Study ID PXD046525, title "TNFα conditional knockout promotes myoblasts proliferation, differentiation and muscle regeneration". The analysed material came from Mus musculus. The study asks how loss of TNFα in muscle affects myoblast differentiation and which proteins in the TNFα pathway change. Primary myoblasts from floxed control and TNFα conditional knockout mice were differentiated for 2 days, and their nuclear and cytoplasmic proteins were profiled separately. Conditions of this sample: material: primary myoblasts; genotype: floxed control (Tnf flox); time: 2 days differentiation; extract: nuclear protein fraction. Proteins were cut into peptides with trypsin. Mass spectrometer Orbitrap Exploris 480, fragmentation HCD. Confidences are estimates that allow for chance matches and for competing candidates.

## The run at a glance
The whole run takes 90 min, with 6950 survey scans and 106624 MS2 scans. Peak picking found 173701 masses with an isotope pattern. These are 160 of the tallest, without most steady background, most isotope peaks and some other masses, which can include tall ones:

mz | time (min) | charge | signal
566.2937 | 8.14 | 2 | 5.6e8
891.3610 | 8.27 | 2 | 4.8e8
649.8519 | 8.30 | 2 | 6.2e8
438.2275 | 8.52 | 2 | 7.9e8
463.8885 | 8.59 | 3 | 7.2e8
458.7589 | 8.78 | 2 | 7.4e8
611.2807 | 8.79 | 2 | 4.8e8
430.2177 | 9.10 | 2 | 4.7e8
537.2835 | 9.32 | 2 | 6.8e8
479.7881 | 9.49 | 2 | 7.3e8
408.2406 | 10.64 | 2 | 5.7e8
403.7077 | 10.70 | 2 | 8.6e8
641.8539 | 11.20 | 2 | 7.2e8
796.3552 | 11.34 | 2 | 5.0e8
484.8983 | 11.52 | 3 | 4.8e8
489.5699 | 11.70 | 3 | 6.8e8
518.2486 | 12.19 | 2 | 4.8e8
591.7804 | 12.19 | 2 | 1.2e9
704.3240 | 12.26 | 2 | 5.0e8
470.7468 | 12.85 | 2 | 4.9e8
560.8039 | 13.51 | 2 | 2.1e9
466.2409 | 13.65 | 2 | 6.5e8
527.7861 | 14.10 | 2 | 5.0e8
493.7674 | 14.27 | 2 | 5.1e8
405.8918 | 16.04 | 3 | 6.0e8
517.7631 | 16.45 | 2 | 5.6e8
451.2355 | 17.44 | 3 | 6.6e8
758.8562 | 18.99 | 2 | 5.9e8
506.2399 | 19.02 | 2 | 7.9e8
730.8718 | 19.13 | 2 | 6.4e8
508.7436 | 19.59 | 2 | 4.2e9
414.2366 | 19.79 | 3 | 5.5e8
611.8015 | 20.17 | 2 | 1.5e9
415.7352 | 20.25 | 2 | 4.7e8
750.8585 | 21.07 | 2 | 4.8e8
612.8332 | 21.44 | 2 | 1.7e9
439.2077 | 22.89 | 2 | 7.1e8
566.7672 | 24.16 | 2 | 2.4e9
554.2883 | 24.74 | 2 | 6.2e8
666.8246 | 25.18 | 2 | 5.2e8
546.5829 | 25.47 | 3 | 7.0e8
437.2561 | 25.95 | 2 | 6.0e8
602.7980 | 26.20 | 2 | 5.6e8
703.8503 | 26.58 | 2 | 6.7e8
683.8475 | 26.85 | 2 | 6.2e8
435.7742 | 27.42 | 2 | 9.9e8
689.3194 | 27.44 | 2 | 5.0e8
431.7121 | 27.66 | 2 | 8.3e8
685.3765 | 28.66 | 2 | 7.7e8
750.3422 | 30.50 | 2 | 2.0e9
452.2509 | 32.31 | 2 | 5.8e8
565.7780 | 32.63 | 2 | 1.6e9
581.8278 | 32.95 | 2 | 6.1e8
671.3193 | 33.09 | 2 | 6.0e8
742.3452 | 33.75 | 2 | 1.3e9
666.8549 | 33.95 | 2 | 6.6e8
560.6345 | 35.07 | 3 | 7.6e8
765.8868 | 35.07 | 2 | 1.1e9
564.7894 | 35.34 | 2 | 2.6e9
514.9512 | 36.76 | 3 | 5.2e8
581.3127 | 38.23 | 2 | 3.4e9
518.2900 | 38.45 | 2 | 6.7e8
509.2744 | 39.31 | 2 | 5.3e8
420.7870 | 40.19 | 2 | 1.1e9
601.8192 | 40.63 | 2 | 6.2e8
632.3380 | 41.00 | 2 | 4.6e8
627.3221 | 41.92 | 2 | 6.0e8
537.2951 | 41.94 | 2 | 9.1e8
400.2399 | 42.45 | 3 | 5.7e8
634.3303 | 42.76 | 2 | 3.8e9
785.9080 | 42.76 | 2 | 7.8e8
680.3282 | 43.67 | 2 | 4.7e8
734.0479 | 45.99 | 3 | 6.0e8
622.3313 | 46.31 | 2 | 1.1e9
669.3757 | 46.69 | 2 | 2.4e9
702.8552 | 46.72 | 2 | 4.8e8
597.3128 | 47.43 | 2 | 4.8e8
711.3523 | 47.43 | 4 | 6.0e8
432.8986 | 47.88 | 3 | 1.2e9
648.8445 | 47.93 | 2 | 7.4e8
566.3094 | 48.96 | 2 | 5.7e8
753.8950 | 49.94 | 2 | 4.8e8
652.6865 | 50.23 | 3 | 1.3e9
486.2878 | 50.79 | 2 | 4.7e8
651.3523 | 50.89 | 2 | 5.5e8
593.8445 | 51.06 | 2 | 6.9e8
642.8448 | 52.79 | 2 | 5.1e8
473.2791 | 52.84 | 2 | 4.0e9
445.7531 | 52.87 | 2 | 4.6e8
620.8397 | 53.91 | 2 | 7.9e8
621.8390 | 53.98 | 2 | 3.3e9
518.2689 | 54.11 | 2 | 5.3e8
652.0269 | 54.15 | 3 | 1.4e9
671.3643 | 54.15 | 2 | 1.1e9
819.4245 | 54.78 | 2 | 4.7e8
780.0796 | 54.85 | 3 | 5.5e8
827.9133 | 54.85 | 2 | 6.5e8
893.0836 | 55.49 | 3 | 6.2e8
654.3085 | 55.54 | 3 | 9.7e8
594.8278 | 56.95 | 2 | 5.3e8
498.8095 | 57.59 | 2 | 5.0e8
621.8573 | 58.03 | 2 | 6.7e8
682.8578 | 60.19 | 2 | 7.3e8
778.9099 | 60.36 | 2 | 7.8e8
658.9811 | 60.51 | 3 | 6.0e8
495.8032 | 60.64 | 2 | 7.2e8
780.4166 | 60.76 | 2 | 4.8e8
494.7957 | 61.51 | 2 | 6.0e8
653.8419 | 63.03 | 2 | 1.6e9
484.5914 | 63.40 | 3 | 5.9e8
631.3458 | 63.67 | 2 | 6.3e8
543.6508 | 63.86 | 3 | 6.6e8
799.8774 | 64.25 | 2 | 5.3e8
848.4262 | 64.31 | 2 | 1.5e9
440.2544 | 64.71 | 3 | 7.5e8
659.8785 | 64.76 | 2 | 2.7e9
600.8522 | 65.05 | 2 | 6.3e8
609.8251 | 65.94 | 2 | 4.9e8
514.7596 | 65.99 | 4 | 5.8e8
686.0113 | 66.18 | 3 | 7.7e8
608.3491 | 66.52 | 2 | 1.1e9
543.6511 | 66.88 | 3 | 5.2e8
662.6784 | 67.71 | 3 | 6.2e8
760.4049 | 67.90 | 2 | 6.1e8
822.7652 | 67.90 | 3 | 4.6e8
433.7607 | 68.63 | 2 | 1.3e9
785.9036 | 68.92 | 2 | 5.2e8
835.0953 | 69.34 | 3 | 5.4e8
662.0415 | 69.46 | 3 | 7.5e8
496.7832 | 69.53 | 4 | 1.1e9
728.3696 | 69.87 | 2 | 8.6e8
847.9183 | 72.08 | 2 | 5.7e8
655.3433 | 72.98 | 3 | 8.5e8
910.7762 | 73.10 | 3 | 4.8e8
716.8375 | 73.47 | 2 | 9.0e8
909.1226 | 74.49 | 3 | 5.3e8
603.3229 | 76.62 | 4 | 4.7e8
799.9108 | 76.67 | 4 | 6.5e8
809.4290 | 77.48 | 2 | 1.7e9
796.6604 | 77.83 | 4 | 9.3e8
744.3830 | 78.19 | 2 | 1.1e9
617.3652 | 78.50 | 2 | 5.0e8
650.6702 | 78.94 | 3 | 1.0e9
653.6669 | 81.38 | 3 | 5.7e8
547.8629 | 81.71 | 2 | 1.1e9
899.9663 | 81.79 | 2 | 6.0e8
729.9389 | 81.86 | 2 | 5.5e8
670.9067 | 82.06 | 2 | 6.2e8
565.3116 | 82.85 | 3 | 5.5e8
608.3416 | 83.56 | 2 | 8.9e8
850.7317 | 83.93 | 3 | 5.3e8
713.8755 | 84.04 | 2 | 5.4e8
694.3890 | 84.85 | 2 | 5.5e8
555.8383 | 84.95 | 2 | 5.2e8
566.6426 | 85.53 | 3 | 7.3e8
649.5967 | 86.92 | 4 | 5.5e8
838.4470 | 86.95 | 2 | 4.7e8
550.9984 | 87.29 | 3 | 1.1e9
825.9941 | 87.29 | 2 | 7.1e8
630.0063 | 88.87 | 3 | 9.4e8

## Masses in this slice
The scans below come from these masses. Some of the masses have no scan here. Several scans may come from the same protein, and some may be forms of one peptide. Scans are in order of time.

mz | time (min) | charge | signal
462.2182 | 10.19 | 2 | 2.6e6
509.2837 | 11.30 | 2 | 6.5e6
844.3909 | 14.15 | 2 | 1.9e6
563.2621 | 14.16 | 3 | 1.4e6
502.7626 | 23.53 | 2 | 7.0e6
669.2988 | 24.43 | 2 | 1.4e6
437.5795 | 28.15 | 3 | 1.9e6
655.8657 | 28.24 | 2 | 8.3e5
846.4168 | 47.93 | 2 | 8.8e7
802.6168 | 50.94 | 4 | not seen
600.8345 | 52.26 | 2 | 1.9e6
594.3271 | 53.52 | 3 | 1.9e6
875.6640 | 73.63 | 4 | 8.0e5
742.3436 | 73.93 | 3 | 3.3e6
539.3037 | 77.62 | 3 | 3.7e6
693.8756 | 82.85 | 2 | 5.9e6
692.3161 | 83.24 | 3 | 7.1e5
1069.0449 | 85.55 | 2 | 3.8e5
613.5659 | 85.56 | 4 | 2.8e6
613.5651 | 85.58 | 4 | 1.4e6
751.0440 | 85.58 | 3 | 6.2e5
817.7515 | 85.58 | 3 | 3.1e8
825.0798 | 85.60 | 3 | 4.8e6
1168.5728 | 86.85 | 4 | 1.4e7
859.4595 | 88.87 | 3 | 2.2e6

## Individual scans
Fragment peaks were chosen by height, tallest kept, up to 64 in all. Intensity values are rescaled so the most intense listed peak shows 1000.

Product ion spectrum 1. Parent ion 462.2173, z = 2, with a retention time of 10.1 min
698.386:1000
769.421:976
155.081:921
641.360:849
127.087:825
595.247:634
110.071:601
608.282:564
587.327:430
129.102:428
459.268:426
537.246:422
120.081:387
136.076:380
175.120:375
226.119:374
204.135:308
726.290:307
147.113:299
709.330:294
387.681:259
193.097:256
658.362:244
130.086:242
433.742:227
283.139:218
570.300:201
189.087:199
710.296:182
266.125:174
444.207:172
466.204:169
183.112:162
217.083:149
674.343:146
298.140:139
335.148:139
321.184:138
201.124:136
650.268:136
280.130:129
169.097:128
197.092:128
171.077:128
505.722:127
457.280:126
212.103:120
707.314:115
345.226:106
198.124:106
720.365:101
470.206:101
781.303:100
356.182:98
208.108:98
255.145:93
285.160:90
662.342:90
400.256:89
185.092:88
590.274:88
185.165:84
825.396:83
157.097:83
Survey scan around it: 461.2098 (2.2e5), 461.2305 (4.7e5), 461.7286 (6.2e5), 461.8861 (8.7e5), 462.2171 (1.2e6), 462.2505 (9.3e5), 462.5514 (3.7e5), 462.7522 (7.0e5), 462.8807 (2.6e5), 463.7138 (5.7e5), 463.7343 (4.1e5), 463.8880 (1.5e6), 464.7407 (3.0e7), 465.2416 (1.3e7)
Annotation: y(1) (175.120) | y(4) (537.246) | y(5) (608.282) | y(6) (709.330) | y(5)-H2O (590.274) | b(2)-H2O (197.092) | b(3)-H2O (298.140)
Peptide: (ac)-ATTATC(cam)TR
Probability correct: 90%
Probably mixed in: GPAGPSGPVGK (2+), giving y(1) (147.113) | b(2) (155.081) | y(2) (204.135) | b(3) (226.119) | b(4) (283.139) | y(4) (400.256) | y(5) (457.280) | y(7) (641.360) | y(8) (698.386) | b(9) (720.365) | y(9) (769.421)

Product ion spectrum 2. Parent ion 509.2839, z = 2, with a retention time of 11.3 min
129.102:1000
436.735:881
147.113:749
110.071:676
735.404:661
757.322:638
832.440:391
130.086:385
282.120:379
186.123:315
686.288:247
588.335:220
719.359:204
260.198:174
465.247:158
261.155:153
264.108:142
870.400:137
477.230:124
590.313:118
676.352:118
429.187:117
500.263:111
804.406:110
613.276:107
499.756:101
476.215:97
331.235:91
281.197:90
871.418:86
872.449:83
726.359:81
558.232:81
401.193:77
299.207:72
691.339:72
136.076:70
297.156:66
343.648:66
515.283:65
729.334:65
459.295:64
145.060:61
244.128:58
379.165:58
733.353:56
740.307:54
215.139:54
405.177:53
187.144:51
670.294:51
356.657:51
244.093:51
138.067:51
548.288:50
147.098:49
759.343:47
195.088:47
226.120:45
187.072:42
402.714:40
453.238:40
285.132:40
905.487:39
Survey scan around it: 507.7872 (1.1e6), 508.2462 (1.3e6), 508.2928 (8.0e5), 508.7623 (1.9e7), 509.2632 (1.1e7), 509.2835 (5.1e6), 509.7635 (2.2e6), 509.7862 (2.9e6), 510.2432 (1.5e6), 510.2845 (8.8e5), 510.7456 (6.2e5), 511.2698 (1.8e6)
Annotation: y(1) (147.113) | y(2) (261.155) | y(4) (477.230) | y(5) (590.313) | y(6) (719.359) | y(7) (832.440) | b(2) (186.123) | b(3) (299.207) | y(1)-H2O (129.102) | y(1)-NH3 (130.086) | y(2)-NH3 (244.128) | b(3)-H2O (281.197)
Peptide: GKLEITDNK
Probability correct: 99%

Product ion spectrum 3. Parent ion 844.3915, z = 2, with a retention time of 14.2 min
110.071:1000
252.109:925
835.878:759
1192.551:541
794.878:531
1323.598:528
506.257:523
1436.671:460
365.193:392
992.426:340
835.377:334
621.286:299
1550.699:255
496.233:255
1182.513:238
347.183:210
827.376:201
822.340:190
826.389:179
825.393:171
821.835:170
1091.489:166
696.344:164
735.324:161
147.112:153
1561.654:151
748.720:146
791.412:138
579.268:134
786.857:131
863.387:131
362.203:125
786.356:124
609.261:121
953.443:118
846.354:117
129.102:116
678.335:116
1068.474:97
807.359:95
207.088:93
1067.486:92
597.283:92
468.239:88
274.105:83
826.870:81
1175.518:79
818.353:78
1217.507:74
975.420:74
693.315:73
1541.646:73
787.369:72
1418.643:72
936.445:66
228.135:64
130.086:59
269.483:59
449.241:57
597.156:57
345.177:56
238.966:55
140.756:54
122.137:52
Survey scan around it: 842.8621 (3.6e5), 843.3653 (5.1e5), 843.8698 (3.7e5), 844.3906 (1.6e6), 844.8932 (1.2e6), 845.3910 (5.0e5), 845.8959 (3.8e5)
Annotation: y(1) (147.112) | y(3) (362.203) | y(4) (449.241) | y(5) (506.257) | y(6) (621.286) | y(7) (735.324) | y(8) (863.387) | y(9) (992.426) | y(10) (1091.489) | y(11) (1192.551) | y(12) (1323.598) | y(13) (1436.671) | y(14) (1550.699) | b(2) (252.109) | b(3) (365.193) | b(4) (496.233) | b(5) (597.283) | b(6) (696.344) | b(7) (825.393) | b(8) (953.443) | b(9) (1067.486) | b(10) (1182.513) | b(14) (1541.646) | y(1)-H2O (129.102) | y(1)-NH3 (130.086) | y(3)-NH3 (345.177) | y(8)-NH3 (846.354) | y(9)-NH3 (975.420) | y(11)-NH3 (1175.518) | y(13)-H2O (1418.643) | b(3)-H2O (347.183) | b(5)-H2O (579.268) | b(6)-H2O (678.335) | a(4) (468.239) | precursor-H2O^2 (835.377) | precursor-NH3^2 (835.878) | int NL (228.135) | imm H (110.071)
Peptide: HNLMTVEQNN(deam)GSSQK
Probability correct: 99%

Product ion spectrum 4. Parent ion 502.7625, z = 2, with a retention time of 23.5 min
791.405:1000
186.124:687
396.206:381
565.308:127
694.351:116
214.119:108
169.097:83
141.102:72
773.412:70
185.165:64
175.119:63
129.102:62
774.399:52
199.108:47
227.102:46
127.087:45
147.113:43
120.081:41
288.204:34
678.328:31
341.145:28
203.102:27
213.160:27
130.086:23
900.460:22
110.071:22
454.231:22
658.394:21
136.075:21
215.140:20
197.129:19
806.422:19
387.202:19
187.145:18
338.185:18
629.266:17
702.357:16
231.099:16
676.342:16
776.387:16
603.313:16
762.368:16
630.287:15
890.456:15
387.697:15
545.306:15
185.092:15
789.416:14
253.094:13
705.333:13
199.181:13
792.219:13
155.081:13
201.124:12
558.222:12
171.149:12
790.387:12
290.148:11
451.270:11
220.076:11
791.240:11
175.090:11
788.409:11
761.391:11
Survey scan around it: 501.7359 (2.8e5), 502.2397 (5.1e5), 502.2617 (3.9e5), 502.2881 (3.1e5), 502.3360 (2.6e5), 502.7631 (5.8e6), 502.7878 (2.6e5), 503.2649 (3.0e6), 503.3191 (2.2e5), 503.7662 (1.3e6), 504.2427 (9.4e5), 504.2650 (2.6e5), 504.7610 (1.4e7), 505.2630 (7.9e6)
Annotation: y(1) (175.119) | y(2) (338.185) | y(3) (451.270) | y(4) (565.308) | y(5) (694.351) | y(6) (791.405) | y(6)^2 (396.206) | b(2) (214.119) | y(5)-H2O (676.342) | y(6)-H2O^2 (387.202) | y(6)-NH3^2 (387.697) | a(2) (186.124) | int VP (197.129) | int PE-CO (199.108) | int PE (227.102) | int PEN (341.145) | int PENL (454.231) | imm Y (136.075)
Peptide: NVPENLYR
Probability correct: 99%

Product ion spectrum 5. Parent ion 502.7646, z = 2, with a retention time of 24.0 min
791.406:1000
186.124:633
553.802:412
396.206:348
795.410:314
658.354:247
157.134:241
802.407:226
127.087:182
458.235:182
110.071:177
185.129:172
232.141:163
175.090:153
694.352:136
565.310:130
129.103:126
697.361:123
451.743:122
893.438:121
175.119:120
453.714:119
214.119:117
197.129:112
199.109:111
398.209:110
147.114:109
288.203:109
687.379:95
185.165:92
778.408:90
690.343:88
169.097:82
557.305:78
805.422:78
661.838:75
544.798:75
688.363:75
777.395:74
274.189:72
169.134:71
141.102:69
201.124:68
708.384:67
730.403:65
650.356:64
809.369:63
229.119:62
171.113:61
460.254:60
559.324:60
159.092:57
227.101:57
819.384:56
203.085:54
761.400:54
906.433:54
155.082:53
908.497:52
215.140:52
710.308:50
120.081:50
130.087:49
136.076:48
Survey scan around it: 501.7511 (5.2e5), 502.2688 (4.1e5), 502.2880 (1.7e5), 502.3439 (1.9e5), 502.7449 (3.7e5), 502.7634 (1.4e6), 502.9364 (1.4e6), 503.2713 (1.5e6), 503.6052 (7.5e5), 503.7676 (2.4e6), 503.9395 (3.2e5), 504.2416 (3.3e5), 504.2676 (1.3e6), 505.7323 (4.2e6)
Same precursor as scan 4 and at about the same time. Recurring here: that scan's b(2), y(1), y(4), y(5), y(6) and y(6)^2.
Annotation: y(1) (175.119) | y(4) (565.310) | y(5) (694.352) | y(6) (791.406) | y(6)^2 (396.206) | b(2) (214.119) | a(2) (186.124) | imm Y (136.076)
Peptide: NVPENLYR
Probability correct: 95%

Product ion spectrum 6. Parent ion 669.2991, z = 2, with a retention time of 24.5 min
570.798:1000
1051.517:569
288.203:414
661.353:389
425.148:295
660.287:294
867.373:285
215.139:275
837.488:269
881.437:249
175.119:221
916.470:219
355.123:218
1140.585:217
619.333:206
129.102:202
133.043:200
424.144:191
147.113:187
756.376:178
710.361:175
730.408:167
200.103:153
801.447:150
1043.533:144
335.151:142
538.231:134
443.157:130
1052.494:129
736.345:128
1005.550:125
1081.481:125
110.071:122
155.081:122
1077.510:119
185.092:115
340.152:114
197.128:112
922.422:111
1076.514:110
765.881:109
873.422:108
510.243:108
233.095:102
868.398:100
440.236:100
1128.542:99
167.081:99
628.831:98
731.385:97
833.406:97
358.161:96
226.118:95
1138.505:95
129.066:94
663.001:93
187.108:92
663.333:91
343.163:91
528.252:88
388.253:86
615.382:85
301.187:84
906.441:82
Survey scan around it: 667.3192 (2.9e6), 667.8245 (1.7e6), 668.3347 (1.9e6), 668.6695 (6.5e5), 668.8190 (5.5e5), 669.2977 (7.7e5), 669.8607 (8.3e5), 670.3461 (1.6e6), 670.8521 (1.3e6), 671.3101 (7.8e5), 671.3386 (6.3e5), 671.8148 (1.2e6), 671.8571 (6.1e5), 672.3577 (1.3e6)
Annotation: y(1) (147.113) | y(3) (388.253) | y(5) (615.382) | y(6) (730.408) | y(7) (801.447) | y(8) (916.470) | y(9) (1076.514) | y(1)-H2O (129.102) | a(2) (233.095) | precursor-NH3^2 (660.287) | imm C(cam) (133.043) | y(9) 13C (1077.510)
Peptide: EMC(cam)DADQVQLK via the M+1 peak
Probability correct: 90%

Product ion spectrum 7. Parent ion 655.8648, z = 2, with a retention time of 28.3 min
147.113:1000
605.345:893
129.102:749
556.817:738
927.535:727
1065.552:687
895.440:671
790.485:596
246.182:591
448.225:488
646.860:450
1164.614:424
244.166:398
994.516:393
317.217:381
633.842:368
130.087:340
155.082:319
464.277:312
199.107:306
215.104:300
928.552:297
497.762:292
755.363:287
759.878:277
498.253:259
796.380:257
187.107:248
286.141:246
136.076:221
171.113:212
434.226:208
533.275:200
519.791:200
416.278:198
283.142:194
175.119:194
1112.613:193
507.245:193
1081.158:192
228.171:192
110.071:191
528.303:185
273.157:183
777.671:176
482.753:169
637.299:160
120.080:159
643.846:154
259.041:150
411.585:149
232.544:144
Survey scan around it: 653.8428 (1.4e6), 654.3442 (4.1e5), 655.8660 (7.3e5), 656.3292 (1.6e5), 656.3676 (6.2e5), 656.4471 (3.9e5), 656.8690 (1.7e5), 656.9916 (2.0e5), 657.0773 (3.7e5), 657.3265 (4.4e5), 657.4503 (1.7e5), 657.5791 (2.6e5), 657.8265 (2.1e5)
Annotation: y(1) (147.113) | y(2) (246.182) | y(3) (317.217) | y(8) (790.485) | y(9) (927.535) | y(9)^2 (464.277) | y(10)^2 (528.303) | y(11) (1112.613) | y(11)^2 (556.817) | y(12)^2 (605.345) | b(2) (199.107) | b(8) (796.380) | b(9) (895.440) | b(9)^2 (448.225) | b(10) (994.516) | b(10)^2 (497.762) | b(11) (1065.552) | b(11)^2 (533.275) | b(12) (1164.614) | y(1)-H2O (129.102) | y(1)-NH3 (130.087) | y(2)-H2O (228.171) | y(10)-NH3^2 (519.791) | a(2) (171.113) | precursor-H2O^2 (646.860) | int PG (155.082) | int PGQ (283.142) | imm H (110.071) | imm F (120.080)
Peptide: TPGQHGAFVVAVK
Probability correct: 99%

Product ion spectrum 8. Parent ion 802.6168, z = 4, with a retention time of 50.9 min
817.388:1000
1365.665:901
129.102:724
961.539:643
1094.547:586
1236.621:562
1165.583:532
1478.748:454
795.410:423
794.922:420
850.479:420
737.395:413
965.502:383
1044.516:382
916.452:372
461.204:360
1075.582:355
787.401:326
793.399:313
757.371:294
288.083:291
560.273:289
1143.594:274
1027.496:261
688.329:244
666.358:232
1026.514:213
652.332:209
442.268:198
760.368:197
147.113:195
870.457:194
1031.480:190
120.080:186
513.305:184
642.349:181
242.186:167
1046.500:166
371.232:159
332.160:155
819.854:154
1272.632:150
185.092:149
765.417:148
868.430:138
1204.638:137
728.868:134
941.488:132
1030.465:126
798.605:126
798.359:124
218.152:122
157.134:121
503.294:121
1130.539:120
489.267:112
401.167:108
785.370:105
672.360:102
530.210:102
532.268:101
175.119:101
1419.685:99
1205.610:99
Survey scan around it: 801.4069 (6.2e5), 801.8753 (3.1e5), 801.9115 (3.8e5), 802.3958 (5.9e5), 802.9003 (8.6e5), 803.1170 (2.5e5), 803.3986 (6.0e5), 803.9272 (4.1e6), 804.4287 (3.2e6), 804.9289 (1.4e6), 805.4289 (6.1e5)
Annotation: y(1) (175.119) | y(6) (868.430) | y(8) (1026.514) | b(14)^2 (819.854) | b(9)-NH3 (1046.500) | a(2) (157.134) | precursor-NH3^4 (798.359) | precursor-NH3^4 13C (798.605)
Peptide: ALQQHQHGYDSDEEVDSELGTWEHQLR
Probability correct: 60%
Probably mixed in: SPFEVQVGPEAGMQK (2+), giving y(1) (147.113) | b(2) (185.092) | b(3) (332.160) | b(4) (461.204) | b(5) (560.273) | b(6) (688.329) | y(7) (760.368) | b(7) (787.401) | y(8) (817.388) | y(9) (916.452) | y(10) (1044.516) | y(12) (1272.632) | y(13) (1419.685)

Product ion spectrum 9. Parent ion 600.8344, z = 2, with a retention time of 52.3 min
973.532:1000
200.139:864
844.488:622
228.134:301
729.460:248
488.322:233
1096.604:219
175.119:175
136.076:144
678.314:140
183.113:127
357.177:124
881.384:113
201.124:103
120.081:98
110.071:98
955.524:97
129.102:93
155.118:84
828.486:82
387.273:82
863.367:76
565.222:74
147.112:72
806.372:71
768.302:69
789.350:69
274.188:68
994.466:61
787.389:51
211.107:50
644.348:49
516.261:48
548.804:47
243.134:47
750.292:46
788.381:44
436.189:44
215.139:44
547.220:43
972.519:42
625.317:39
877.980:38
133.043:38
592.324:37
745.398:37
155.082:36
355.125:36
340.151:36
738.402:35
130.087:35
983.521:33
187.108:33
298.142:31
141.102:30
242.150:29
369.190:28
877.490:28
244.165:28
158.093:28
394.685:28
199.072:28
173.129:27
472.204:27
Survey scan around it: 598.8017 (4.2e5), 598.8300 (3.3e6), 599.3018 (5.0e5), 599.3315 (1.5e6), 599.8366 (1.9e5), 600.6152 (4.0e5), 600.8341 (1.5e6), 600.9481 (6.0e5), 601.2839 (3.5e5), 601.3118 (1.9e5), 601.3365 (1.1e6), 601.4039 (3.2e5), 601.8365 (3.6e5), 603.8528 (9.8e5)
Annotation: y(1) (175.119) | y(2) (274.188) | y(3) (387.273) | y(4) (488.322) | y(6) (729.460) | y(7) (844.488) | y(8) (973.532) | b(2) (228.134) | b(3) (357.177) | b(4) (472.204) | y(1)-NH3 (158.093) | y(8)-H2O (955.524) | b(2)-NH3 (211.107) | b(3)-NH3 (340.151) | a(2) (200.139) | precursor-NH3^2 (592.324) | int IT (215.139) | int QI (242.150) | int LE (243.134)
Peptide: NLEDQITLVR
Probability correct: 99%

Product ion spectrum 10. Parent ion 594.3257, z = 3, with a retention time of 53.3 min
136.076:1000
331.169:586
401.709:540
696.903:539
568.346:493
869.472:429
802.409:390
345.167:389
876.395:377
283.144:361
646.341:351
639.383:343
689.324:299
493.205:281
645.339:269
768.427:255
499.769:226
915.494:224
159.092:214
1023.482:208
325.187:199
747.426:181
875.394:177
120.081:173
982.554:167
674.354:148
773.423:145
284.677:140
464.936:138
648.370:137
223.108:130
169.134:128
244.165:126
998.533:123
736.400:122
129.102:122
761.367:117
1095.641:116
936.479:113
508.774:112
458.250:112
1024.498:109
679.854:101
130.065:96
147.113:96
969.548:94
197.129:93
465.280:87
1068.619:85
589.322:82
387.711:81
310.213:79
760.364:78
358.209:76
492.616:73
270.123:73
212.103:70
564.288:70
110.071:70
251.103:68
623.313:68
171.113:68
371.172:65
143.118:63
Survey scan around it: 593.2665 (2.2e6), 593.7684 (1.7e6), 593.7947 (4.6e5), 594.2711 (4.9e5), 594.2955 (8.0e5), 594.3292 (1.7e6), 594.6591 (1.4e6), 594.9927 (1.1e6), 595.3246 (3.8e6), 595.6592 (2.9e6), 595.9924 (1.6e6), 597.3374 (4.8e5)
Annotation: y(1) (147.113) | y(9) (969.548) | y(10) (1068.619) | y(13)^2 (648.370) | y(14)^2 (696.903) | y(14)^3 (464.936) | y(15)^2 (747.426) | y(1)-H2O (129.102) | b(2)-H2O (270.123) | b(3)-H2O (371.172) | imm W (159.092)
Peptide: WTTPGGLVIDRPQVGGK
Probability correct: 90%

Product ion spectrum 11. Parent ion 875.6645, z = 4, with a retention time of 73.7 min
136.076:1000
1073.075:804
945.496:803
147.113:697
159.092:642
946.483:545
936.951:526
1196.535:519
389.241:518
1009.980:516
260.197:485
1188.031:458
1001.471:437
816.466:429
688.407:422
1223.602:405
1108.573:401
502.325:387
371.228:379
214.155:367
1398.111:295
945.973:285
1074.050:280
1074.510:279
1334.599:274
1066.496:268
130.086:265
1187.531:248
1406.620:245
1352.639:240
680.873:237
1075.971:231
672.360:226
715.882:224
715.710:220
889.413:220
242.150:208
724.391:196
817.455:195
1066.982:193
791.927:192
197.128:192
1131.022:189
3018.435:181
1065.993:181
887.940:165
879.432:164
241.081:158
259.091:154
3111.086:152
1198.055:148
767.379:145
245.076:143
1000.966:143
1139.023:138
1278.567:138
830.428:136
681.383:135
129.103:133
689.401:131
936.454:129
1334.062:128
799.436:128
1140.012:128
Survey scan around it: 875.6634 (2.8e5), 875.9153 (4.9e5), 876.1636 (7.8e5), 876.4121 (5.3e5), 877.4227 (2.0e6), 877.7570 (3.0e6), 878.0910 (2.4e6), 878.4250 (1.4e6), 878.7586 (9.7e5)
Annotation: y(1) (147.113) | y(2) (260.197) | y(3) (389.241) | y(4) (502.325) | y(5) (688.407) | y(6) (816.466) | y(7) (945.496) | y(8) (1108.573) | y(9) (1223.602) | y(10) (1352.639) | b(2) (242.150) | b(12)^2 (680.873) | b(13)^2 (724.391) | b(15)^2 (830.428) | b(16)^2 (887.940) | b(18)^2 (1009.980) | b(19)^2 (1074.510) | b(20)^2 (1139.023) | b(21)^2 (1196.535) | b(24)^2 (1406.620) | y(1)-H2O (129.103) | y(1)-NH3 (130.086) | y(3)-H2O (371.228) | y(6)-NH3 (799.436) | b(12)-NH3^2 (672.360) | b(13)-NH3^2 (715.882) | b(16)-NH3^2 (879.432) | b(17)-H2O^2 (936.454) | b(17)-NH3^2 (936.951) | b(18)-H2O^2 (1000.966) | b(18)-NH3^2 (1001.471) | b(19)-NH3^2 (1065.993) | b(21)-H2O^2 (1187.531) | b(21)-NH3^2 (1188.031) | b(23)-NH3^2 (1334.062) | b(24)-NH3^2 (1398.111) | a(2) (214.155) | int PV (197.128) | int EE-H2O (241.081) | int DE (245.076) | int EE (259.091) | imm Y (136.076) | imm W (159.092) | b(19)-NH3^2 13C (1066.496)
Peptide: QLPVAHRPSVFQSPDDDEEEDYEQWLEIK
Probability correct: 99%

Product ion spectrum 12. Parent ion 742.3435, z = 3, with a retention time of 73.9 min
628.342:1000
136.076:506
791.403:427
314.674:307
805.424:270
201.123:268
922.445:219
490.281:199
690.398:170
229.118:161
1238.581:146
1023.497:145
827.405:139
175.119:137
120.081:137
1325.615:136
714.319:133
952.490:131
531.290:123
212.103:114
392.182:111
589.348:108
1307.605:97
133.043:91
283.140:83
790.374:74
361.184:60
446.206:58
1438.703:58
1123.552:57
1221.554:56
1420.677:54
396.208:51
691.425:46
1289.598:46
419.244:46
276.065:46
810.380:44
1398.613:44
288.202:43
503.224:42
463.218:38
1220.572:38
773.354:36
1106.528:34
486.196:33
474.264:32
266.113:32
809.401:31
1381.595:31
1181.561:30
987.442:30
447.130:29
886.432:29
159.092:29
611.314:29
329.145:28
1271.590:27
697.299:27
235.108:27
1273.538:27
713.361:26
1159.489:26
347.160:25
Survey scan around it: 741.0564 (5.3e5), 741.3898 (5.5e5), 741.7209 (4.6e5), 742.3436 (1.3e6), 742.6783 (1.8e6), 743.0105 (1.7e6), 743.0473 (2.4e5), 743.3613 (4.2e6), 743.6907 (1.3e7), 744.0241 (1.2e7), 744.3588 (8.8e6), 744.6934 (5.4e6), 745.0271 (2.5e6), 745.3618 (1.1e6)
Annotation: y(1) (175.119) | y(2) (288.202) | y(3) (419.244) | y(4) (490.281) | y(5) (589.348) | y(6) (690.398) | y(7) (805.424) | y(8) (952.490) | y(10) (1123.552) | y(11) (1238.581) | y(12) (1398.613) | b(2) (212.103) | b(3) (283.140) | b(4) (446.206) | b(5) (503.224) | b(7) (714.319) | b(8) (827.405) | b(9) (987.442) | b(11) (1159.489) | b(12) (1273.538) | y(10)-NH3 (1106.528) | y(11)-H2O (1220.572) | y(11)-NH3 (1221.554) | y(12)-NH3 (1381.595) | b(3)-NH3 (266.113) | b(5)-NH3 (486.196) | b(7)-NH3 (697.299) | b(8)-H2O (809.401) | b(8)-NH3 (810.380) | int TV (201.123) | int AY (235.108) | int C(cam)D (276.065) | int C(cam)DGN (447.130) | int FDTV (463.218) | imm F (120.081) | imm C(cam) (133.043) | imm Y (136.076)
Peptide: NPAYGPNIC(cam)DGNFDTVAMLR
Probability correct: 99%

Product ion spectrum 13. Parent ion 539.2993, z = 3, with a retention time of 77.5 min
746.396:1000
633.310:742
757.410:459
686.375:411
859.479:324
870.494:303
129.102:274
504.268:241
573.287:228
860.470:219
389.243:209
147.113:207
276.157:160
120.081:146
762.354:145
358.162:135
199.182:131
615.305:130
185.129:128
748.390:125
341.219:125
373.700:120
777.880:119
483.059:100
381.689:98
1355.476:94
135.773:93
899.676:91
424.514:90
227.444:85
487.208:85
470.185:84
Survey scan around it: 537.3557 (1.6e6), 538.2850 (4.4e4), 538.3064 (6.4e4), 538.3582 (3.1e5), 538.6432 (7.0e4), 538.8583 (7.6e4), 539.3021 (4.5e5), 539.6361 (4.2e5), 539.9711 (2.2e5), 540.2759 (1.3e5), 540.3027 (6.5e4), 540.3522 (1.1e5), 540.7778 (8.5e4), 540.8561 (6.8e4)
Annotation: y(1) (147.113) | y(2) (276.157) | y(3) (389.243) | y(4) (504.268) | y(5) (633.310) | y(6) (746.396) | y(6)^2 (373.700) | y(7) (859.479) | b(5) (573.287) | b(6) (686.375) | b(7) (757.410) | b(8) (870.494) | y(1)-H2O (129.102) | y(5)-H2O (615.305) | int LA (185.129) | int LED (358.162)
Peptide: TKLDDLALLEDLEK
Probability correct: 99%

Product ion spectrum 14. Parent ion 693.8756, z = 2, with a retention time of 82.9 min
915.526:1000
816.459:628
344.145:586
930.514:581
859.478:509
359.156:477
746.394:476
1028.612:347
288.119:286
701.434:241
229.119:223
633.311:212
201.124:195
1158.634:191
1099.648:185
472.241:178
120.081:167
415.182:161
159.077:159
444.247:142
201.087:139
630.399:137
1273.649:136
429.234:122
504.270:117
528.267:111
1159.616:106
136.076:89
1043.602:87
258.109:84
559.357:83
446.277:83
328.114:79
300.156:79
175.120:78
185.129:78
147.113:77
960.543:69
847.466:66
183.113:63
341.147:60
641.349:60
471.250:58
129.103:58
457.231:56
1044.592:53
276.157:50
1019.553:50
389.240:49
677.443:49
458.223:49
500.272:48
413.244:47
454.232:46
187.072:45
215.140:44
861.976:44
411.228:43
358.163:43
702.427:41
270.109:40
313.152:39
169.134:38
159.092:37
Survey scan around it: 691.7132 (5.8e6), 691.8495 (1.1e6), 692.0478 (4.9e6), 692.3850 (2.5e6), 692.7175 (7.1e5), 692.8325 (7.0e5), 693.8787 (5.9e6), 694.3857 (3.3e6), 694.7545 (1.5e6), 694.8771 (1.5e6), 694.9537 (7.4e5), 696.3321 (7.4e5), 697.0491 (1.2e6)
Relative to scan 13, the neutral mass is about 229.14 Da lighter. Recurring here: scan 13's y(1), y(2), y(3), y(4), y(5), y(6) and y(7). Shifted by that mass: scan 13's b(5) to 344.145 (b(3) here), b(6) to 457.231 (b(4) here), b(7) to 528.267 (b(5) here), b(8) to 641.349 (b(6) here).
Annotation: y(1) (147.113) | y(2) (276.157) | y(3) (389.240) | y(4) (504.270) | y(5) (633.311) | y(6) (746.394) | y(7) (859.478) | y(8) (930.514) | y(9) (1043.602) | y(10) (1158.634) | y(11) (1273.649) | b(2) (229.119) | b(3) (344.145) | b(4) (457.231) | b(5) (528.267) | b(6) (641.349) | y(1)-H2O (129.103) | a(2) (201.124) | a(4) (429.234) | a(5) (500.272) | int DLA (300.156) | int LED (358.163) | int DDLA (415.182) | int LLED (471.250)
Peptide: LDDLALLEDLEK
Probability correct: 99%
Probably mixed in: TGEAIVDAALSALR (2+), giving b(2) (159.077) | y(1) (175.120) | b(3) (288.119) | b(4) (359.156) | b(5) (472.241) | y(5) (559.357) | y(7) (701.434) | y(8) (816.459) | y(9) (915.526) | y(10) (1028.612) | y(11) (1099.648)

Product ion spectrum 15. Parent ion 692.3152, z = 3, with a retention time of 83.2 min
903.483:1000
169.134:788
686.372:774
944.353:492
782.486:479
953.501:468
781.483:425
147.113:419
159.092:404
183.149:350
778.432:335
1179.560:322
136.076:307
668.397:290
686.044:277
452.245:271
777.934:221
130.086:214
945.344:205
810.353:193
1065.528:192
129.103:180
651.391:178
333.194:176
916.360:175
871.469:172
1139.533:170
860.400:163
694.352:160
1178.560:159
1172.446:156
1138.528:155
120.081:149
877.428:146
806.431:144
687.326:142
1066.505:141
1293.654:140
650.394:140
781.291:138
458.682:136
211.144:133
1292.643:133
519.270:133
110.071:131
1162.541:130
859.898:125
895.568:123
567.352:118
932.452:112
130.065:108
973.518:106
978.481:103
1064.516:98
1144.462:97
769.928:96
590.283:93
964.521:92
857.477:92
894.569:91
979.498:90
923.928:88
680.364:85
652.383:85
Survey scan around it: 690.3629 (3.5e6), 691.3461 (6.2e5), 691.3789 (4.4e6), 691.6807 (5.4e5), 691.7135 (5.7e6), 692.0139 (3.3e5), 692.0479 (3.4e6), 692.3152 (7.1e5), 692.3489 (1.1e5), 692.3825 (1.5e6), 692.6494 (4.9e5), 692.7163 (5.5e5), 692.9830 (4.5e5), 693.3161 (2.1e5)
Annotation: y(6) (806.431) | y(7) (903.483) | y(7)^2 (452.245) | y(13)^2 (810.353) | y(14)^2 (859.898) | y(15)^2 (923.928) | b(7) (781.291) | b(8) (944.353) | b(10) (1172.446) | a(8) (916.360) | imm F (120.081) | imm Y (136.076) | imm W (159.092) | y(14)^2 13C (860.400)
Peptide: NNQVMDGYPMPIGQFWR with a sodium ion in place of a proton (+21.982 Da); the site is not settled
Probability correct: 35%

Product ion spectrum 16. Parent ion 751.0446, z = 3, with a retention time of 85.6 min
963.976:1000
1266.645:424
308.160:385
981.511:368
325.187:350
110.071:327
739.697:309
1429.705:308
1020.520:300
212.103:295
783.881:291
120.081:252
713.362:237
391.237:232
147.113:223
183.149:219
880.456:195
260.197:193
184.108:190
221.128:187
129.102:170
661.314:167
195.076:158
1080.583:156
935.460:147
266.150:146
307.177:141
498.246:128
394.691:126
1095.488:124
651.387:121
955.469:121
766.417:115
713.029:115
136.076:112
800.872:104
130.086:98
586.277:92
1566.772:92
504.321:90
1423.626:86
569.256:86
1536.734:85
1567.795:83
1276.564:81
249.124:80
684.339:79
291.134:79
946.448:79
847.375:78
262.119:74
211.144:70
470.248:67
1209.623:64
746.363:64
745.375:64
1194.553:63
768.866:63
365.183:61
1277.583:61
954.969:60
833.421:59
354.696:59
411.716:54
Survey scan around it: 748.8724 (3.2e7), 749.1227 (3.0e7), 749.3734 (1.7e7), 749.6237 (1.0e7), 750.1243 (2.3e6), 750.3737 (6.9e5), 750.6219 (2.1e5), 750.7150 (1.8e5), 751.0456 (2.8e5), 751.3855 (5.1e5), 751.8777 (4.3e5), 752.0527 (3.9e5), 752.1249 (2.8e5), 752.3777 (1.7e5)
Annotation: y(1) (147.113) | y(2) (260.197) | y(3) (391.237) | y(4) (504.321) | y(5) (651.387) | y(6) (766.417) | y(7) (880.456) | y(8) (981.511) | y(9) (1080.583) | y(10) (1209.623) | y(11) (1266.645) | y(12) (1429.705) | y(13) (1566.772) | y(13)^2 (783.881) | y(14)^2 (833.421) | y(16)^2 (935.460) | y(17)^2 (963.976) | y(18)^2 (1020.520) | y(19)^3 (713.029) | b(2) (212.103) | b(3) (325.187) | b(8)^2 (411.716) | b(11)^2 (586.277) | b(15)^2 (800.872) | y(1)-H2O (129.102) | y(1)-NH3 (130.086) | y(17)-H2O^2 (954.969) | y(17)-NH3^2 (955.469) | b(2)-NH3 (195.076) | b(3)-H2O (307.177) | b(3)-NH3 (308.160) | b(4)-NH3 (365.183) | a(2) (184.108) | precursor-NH3^3 (745.375) | int PL-CO (183.149) | int PL (211.144) | int GGF (262.119) | imm H (110.071) | imm F (120.081) | imm Y (136.076) | y(19)^3 13C (713.362)
Peptide: NPLGGFVHYGEVTNDFIMLK
Probability correct: 99%

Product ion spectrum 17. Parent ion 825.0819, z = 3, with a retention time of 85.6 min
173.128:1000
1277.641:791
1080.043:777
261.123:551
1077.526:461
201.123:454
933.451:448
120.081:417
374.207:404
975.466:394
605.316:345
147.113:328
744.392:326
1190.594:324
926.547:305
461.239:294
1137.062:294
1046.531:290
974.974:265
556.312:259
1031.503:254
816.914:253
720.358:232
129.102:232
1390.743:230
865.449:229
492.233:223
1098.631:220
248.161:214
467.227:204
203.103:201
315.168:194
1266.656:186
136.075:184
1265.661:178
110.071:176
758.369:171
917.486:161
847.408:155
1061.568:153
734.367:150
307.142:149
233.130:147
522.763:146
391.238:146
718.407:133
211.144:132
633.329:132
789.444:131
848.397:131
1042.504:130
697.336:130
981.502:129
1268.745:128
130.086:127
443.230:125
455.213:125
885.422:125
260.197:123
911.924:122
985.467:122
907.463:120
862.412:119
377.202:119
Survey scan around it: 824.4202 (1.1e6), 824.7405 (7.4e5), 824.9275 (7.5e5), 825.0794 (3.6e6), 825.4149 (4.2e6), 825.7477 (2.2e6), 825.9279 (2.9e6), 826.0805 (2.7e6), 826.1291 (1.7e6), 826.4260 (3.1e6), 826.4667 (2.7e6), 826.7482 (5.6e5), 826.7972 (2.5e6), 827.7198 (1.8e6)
Annotation: -
Peptide: unidentified

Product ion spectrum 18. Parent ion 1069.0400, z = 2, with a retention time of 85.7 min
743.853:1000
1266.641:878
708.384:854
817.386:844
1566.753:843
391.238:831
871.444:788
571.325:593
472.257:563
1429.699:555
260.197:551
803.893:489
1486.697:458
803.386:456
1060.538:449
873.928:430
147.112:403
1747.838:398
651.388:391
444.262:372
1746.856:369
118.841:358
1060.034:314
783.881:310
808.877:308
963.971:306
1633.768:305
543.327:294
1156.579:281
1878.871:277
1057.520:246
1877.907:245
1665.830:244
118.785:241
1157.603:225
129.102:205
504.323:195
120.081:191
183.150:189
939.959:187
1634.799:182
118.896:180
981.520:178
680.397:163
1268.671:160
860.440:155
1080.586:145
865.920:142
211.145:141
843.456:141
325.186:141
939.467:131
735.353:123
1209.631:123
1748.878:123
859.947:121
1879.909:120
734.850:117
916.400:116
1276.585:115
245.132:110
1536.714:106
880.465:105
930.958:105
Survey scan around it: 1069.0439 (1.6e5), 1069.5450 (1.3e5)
Against scan 16, this peptide measures about 114.05 Da lighter. The peaks in common include that scan's y(8), y(9), y(10), y(11), y(12), y(13), y(13)^2 and y(17)^2. Moved by the same mass, divided by the ion's charge: scan 16's b(3) to 211.145 (b(2) here), b(15)^2 to 743.853 (b(14)^2 here).
Annotation: y(1) (147.112) | y(2) (260.197) | y(3) (391.238) | y(4) (504.323) | y(5) (651.388) | y(7) (880.465) | y(8) (981.520) | y(9) (1080.586) | y(10) (1209.631) | y(11) (1266.641) | y(12) (1429.699) | y(13) (1566.753) | y(13)^2 (783.881) | y(14) (1665.830) | y(17)^2 (963.971) | b(2) (211.145) | b(4) (325.186) | b(5) (472.257) | b(6) (571.325) | b(7) (708.384) | b(8) (871.444) | b(10) (1057.520) | b(11) (1156.579) | b(14) (1486.697) | b(14)^2 (743.853) | b(15) (1633.768) | b(15)^2 (817.386) | b(16) (1746.856) | b(16)^2 (873.928) | b(17) (1877.907) | y(1)-H2O (129.102) | b(14)-H2O^2 (734.850) | b(14)-NH3^2 (735.353) | b(15)-NH3^2 (808.877) | a(2) (183.150) | a(5) (444.262) | a(6) (543.327) | a(8) (843.456) | precursor-H2O^2 (1060.034) | precursor-NH3^2 (1060.538) | int IM (245.132) | imm F (120.081)
Peptide: PLGGFVHYGEVTNDFIMLK
Probability correct: 99%

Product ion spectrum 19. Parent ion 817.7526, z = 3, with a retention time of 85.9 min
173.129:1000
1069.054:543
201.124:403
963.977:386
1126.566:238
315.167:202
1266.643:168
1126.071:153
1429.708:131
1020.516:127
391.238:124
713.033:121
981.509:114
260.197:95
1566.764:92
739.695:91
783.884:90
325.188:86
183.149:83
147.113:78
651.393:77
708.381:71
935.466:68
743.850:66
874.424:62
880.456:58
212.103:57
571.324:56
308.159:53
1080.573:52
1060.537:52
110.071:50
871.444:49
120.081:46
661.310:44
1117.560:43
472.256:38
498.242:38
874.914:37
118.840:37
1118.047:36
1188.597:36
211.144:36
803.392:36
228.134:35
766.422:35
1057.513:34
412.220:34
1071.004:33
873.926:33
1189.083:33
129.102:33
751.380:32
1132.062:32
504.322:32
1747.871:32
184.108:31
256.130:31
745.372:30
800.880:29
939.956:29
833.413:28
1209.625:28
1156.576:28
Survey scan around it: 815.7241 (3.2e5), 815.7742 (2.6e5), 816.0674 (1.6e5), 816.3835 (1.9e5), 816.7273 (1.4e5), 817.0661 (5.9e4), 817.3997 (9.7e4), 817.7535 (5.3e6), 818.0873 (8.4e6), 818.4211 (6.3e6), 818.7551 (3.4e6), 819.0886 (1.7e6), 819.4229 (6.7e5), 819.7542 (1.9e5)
Relative to scan 16, this peptide measures about 200.12 Da heavier. The two peak together, so the shorter may have broken off the longer in the ion source. The peaks in common include that scan's y(12), y(13), y(13)^2, y(14)^2, y(16)^2, y(17)^2, y(18)^2 and y(19)^3. Shifted by that mass: that scan's b(2) to 412.220 (b(4) here).
Annotation: y(1) (147.113) | y(2) (260.197) | y(3) (391.238) | y(4) (504.322) | y(5) (651.393) | y(6) (766.422) | y(7) (880.456) | y(8) (981.509) | y(9) (1080.573) | y(10) (1209.625) | y(11) (1266.643) | y(12) (1429.708) | y(13) (1566.764) | y(13)^2 (783.884) | y(14)^2 (833.413) | y(16)^2 (935.466) | y(17)^2 (963.977) | y(18)^2 (1020.516) | y(19)^2 (1069.054) | y(19)^3 (713.033) | y(20)^2 (1126.071) | b(2) (201.124) | b(3) (315.167) | b(4) (412.220) | y(1)-H2O (129.102) | y(19)-NH3^2 (1060.537) | y(20)-NH3^2 (1117.560) | a(2) (173.129) | int PL-CO (183.149) | int NP-CO (184.108) | int PL (211.144) | int NP (212.103) | int IN (228.134) | int INP (325.188) | int PLGGF (472.256) | int PLGGFV (571.324) | imm H (110.071) | imm F (120.081) | y(20)^2 13C (1126.566)
Peptide: SINPLGGFVHYGEVTNDFIMLK
Probability correct: 99%

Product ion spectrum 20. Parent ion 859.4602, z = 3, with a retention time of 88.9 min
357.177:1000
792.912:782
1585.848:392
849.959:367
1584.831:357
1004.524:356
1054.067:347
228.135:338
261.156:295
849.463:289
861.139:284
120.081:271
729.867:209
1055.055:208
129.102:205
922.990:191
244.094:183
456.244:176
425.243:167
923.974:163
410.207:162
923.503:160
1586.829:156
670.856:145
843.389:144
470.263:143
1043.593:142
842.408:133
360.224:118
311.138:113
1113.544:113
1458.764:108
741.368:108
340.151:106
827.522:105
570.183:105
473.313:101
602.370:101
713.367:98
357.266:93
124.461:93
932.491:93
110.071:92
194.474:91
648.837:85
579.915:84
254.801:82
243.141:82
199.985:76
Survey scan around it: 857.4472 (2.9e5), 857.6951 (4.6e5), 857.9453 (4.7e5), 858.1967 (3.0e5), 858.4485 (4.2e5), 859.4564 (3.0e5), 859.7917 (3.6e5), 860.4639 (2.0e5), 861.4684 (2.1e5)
Annotation: y(2) (261.156) | y(3) (360.224) | y(4) (473.313) | y(7) (827.522) | y(9) (1043.593) | y(11)^2 (670.856) | y(13) (1584.831) | y(13)^2 (792.912) | y(14)^2 (849.463) | y(15)^2 (922.990) | y(16)^2 (1004.524) | y(17)^2 (1054.067) | b(2) (228.135) | b(3) (357.177) | b(4) (470.263) | y(1)-H2O (129.102) | b(3)-NH3 (340.151) | int NE (244.094) | int YF (311.138) | int VYF (410.207) | int NEIV (456.244) | imm H (110.071) | imm F (120.081) | y(14)^2 13C (849.959) | y(13) 13C (1585.848)
Peptide: INEIVYFLPFC(cam)HSELIQLVNK
Probability correct: 99%

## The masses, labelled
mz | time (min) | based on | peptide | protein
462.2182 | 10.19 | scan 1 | (ac)-ATTATC(cam)TR | Camk2g
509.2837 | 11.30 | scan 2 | GKLEITDNK | Prp4k
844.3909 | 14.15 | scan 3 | HNLMTVEQNN(deam)GSSQK | Prp4k
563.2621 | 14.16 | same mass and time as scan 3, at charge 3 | HNLMTVEQNN(deam)GSSQK | Prp4k
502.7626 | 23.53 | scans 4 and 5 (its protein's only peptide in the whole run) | NVPENLYR | Ms4a4d (rests on one peptide)
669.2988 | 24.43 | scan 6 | EMC(cam)DADQVQLK via the M+1 peak | -
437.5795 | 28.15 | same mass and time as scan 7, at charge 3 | TPGQHGAFVVAVK | Hmg20b
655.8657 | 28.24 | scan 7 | TPGQHGAFVVAVK | Hmg20b
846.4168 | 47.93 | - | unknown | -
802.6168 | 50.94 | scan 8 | ALQQHQHGYDSDEEVDSELGTWEHQLR (uncertain) | Sugp1, if the peptide is right
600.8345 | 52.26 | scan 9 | NLEDQITLVR | Sync
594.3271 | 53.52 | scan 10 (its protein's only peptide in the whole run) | WTTPGGLVIDRPQVGGK | Igsf10 (rests on one peptide)
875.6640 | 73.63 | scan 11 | QLPVAHRPSVFQSPDDDEEEDYEQWLEIK | Sugp1
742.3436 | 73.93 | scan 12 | NPAYGPNIC(cam)DGNFDTVAMLR | Mmp14
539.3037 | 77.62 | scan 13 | TKLDDLALLEDLEK | Prp4k
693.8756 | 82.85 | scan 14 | LDDLALLEDLEK | Prp4k
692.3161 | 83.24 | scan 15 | NNQVMDGYPMPIGQFWR, carrying a sodium ion in place of a proton (+21.982 Da) at an undetermined site (only a guess) | Mmp14, if the peptide is right
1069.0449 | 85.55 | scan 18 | PLGGFVHYGEVTNDFIMLK | Rpl3
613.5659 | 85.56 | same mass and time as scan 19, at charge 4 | SINPLGGFVHYGEVTNDFIMLK | Rpl3
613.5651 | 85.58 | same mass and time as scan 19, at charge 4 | SINPLGGFVHYGEVTNDFIMLK | Rpl3
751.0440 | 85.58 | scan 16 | NPLGGFVHYGEVTNDFIMLK | Rpl3
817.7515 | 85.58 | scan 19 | SINPLGGFVHYGEVTNDFIMLK | Rpl3
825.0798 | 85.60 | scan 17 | unknown | -
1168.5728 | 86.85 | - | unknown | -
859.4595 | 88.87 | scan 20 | INEIVYFLPFC(cam)HSELIQLVNK | Clpb

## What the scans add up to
- Scans 2, 3, 13 and 14: 4 peptides of Serine/threonine-protein kinase PRP4 homolog (Prp4k, Q61136). These scans cover residues 99-112, 170-178 and 611-625 of its 1007 residues.
- Scans 16, 18 and 19: 3 peptides of Large ribosomal subunit protein uL3 (Rpl3, P27659). These scans cover residues 313-334 of its 403 residues.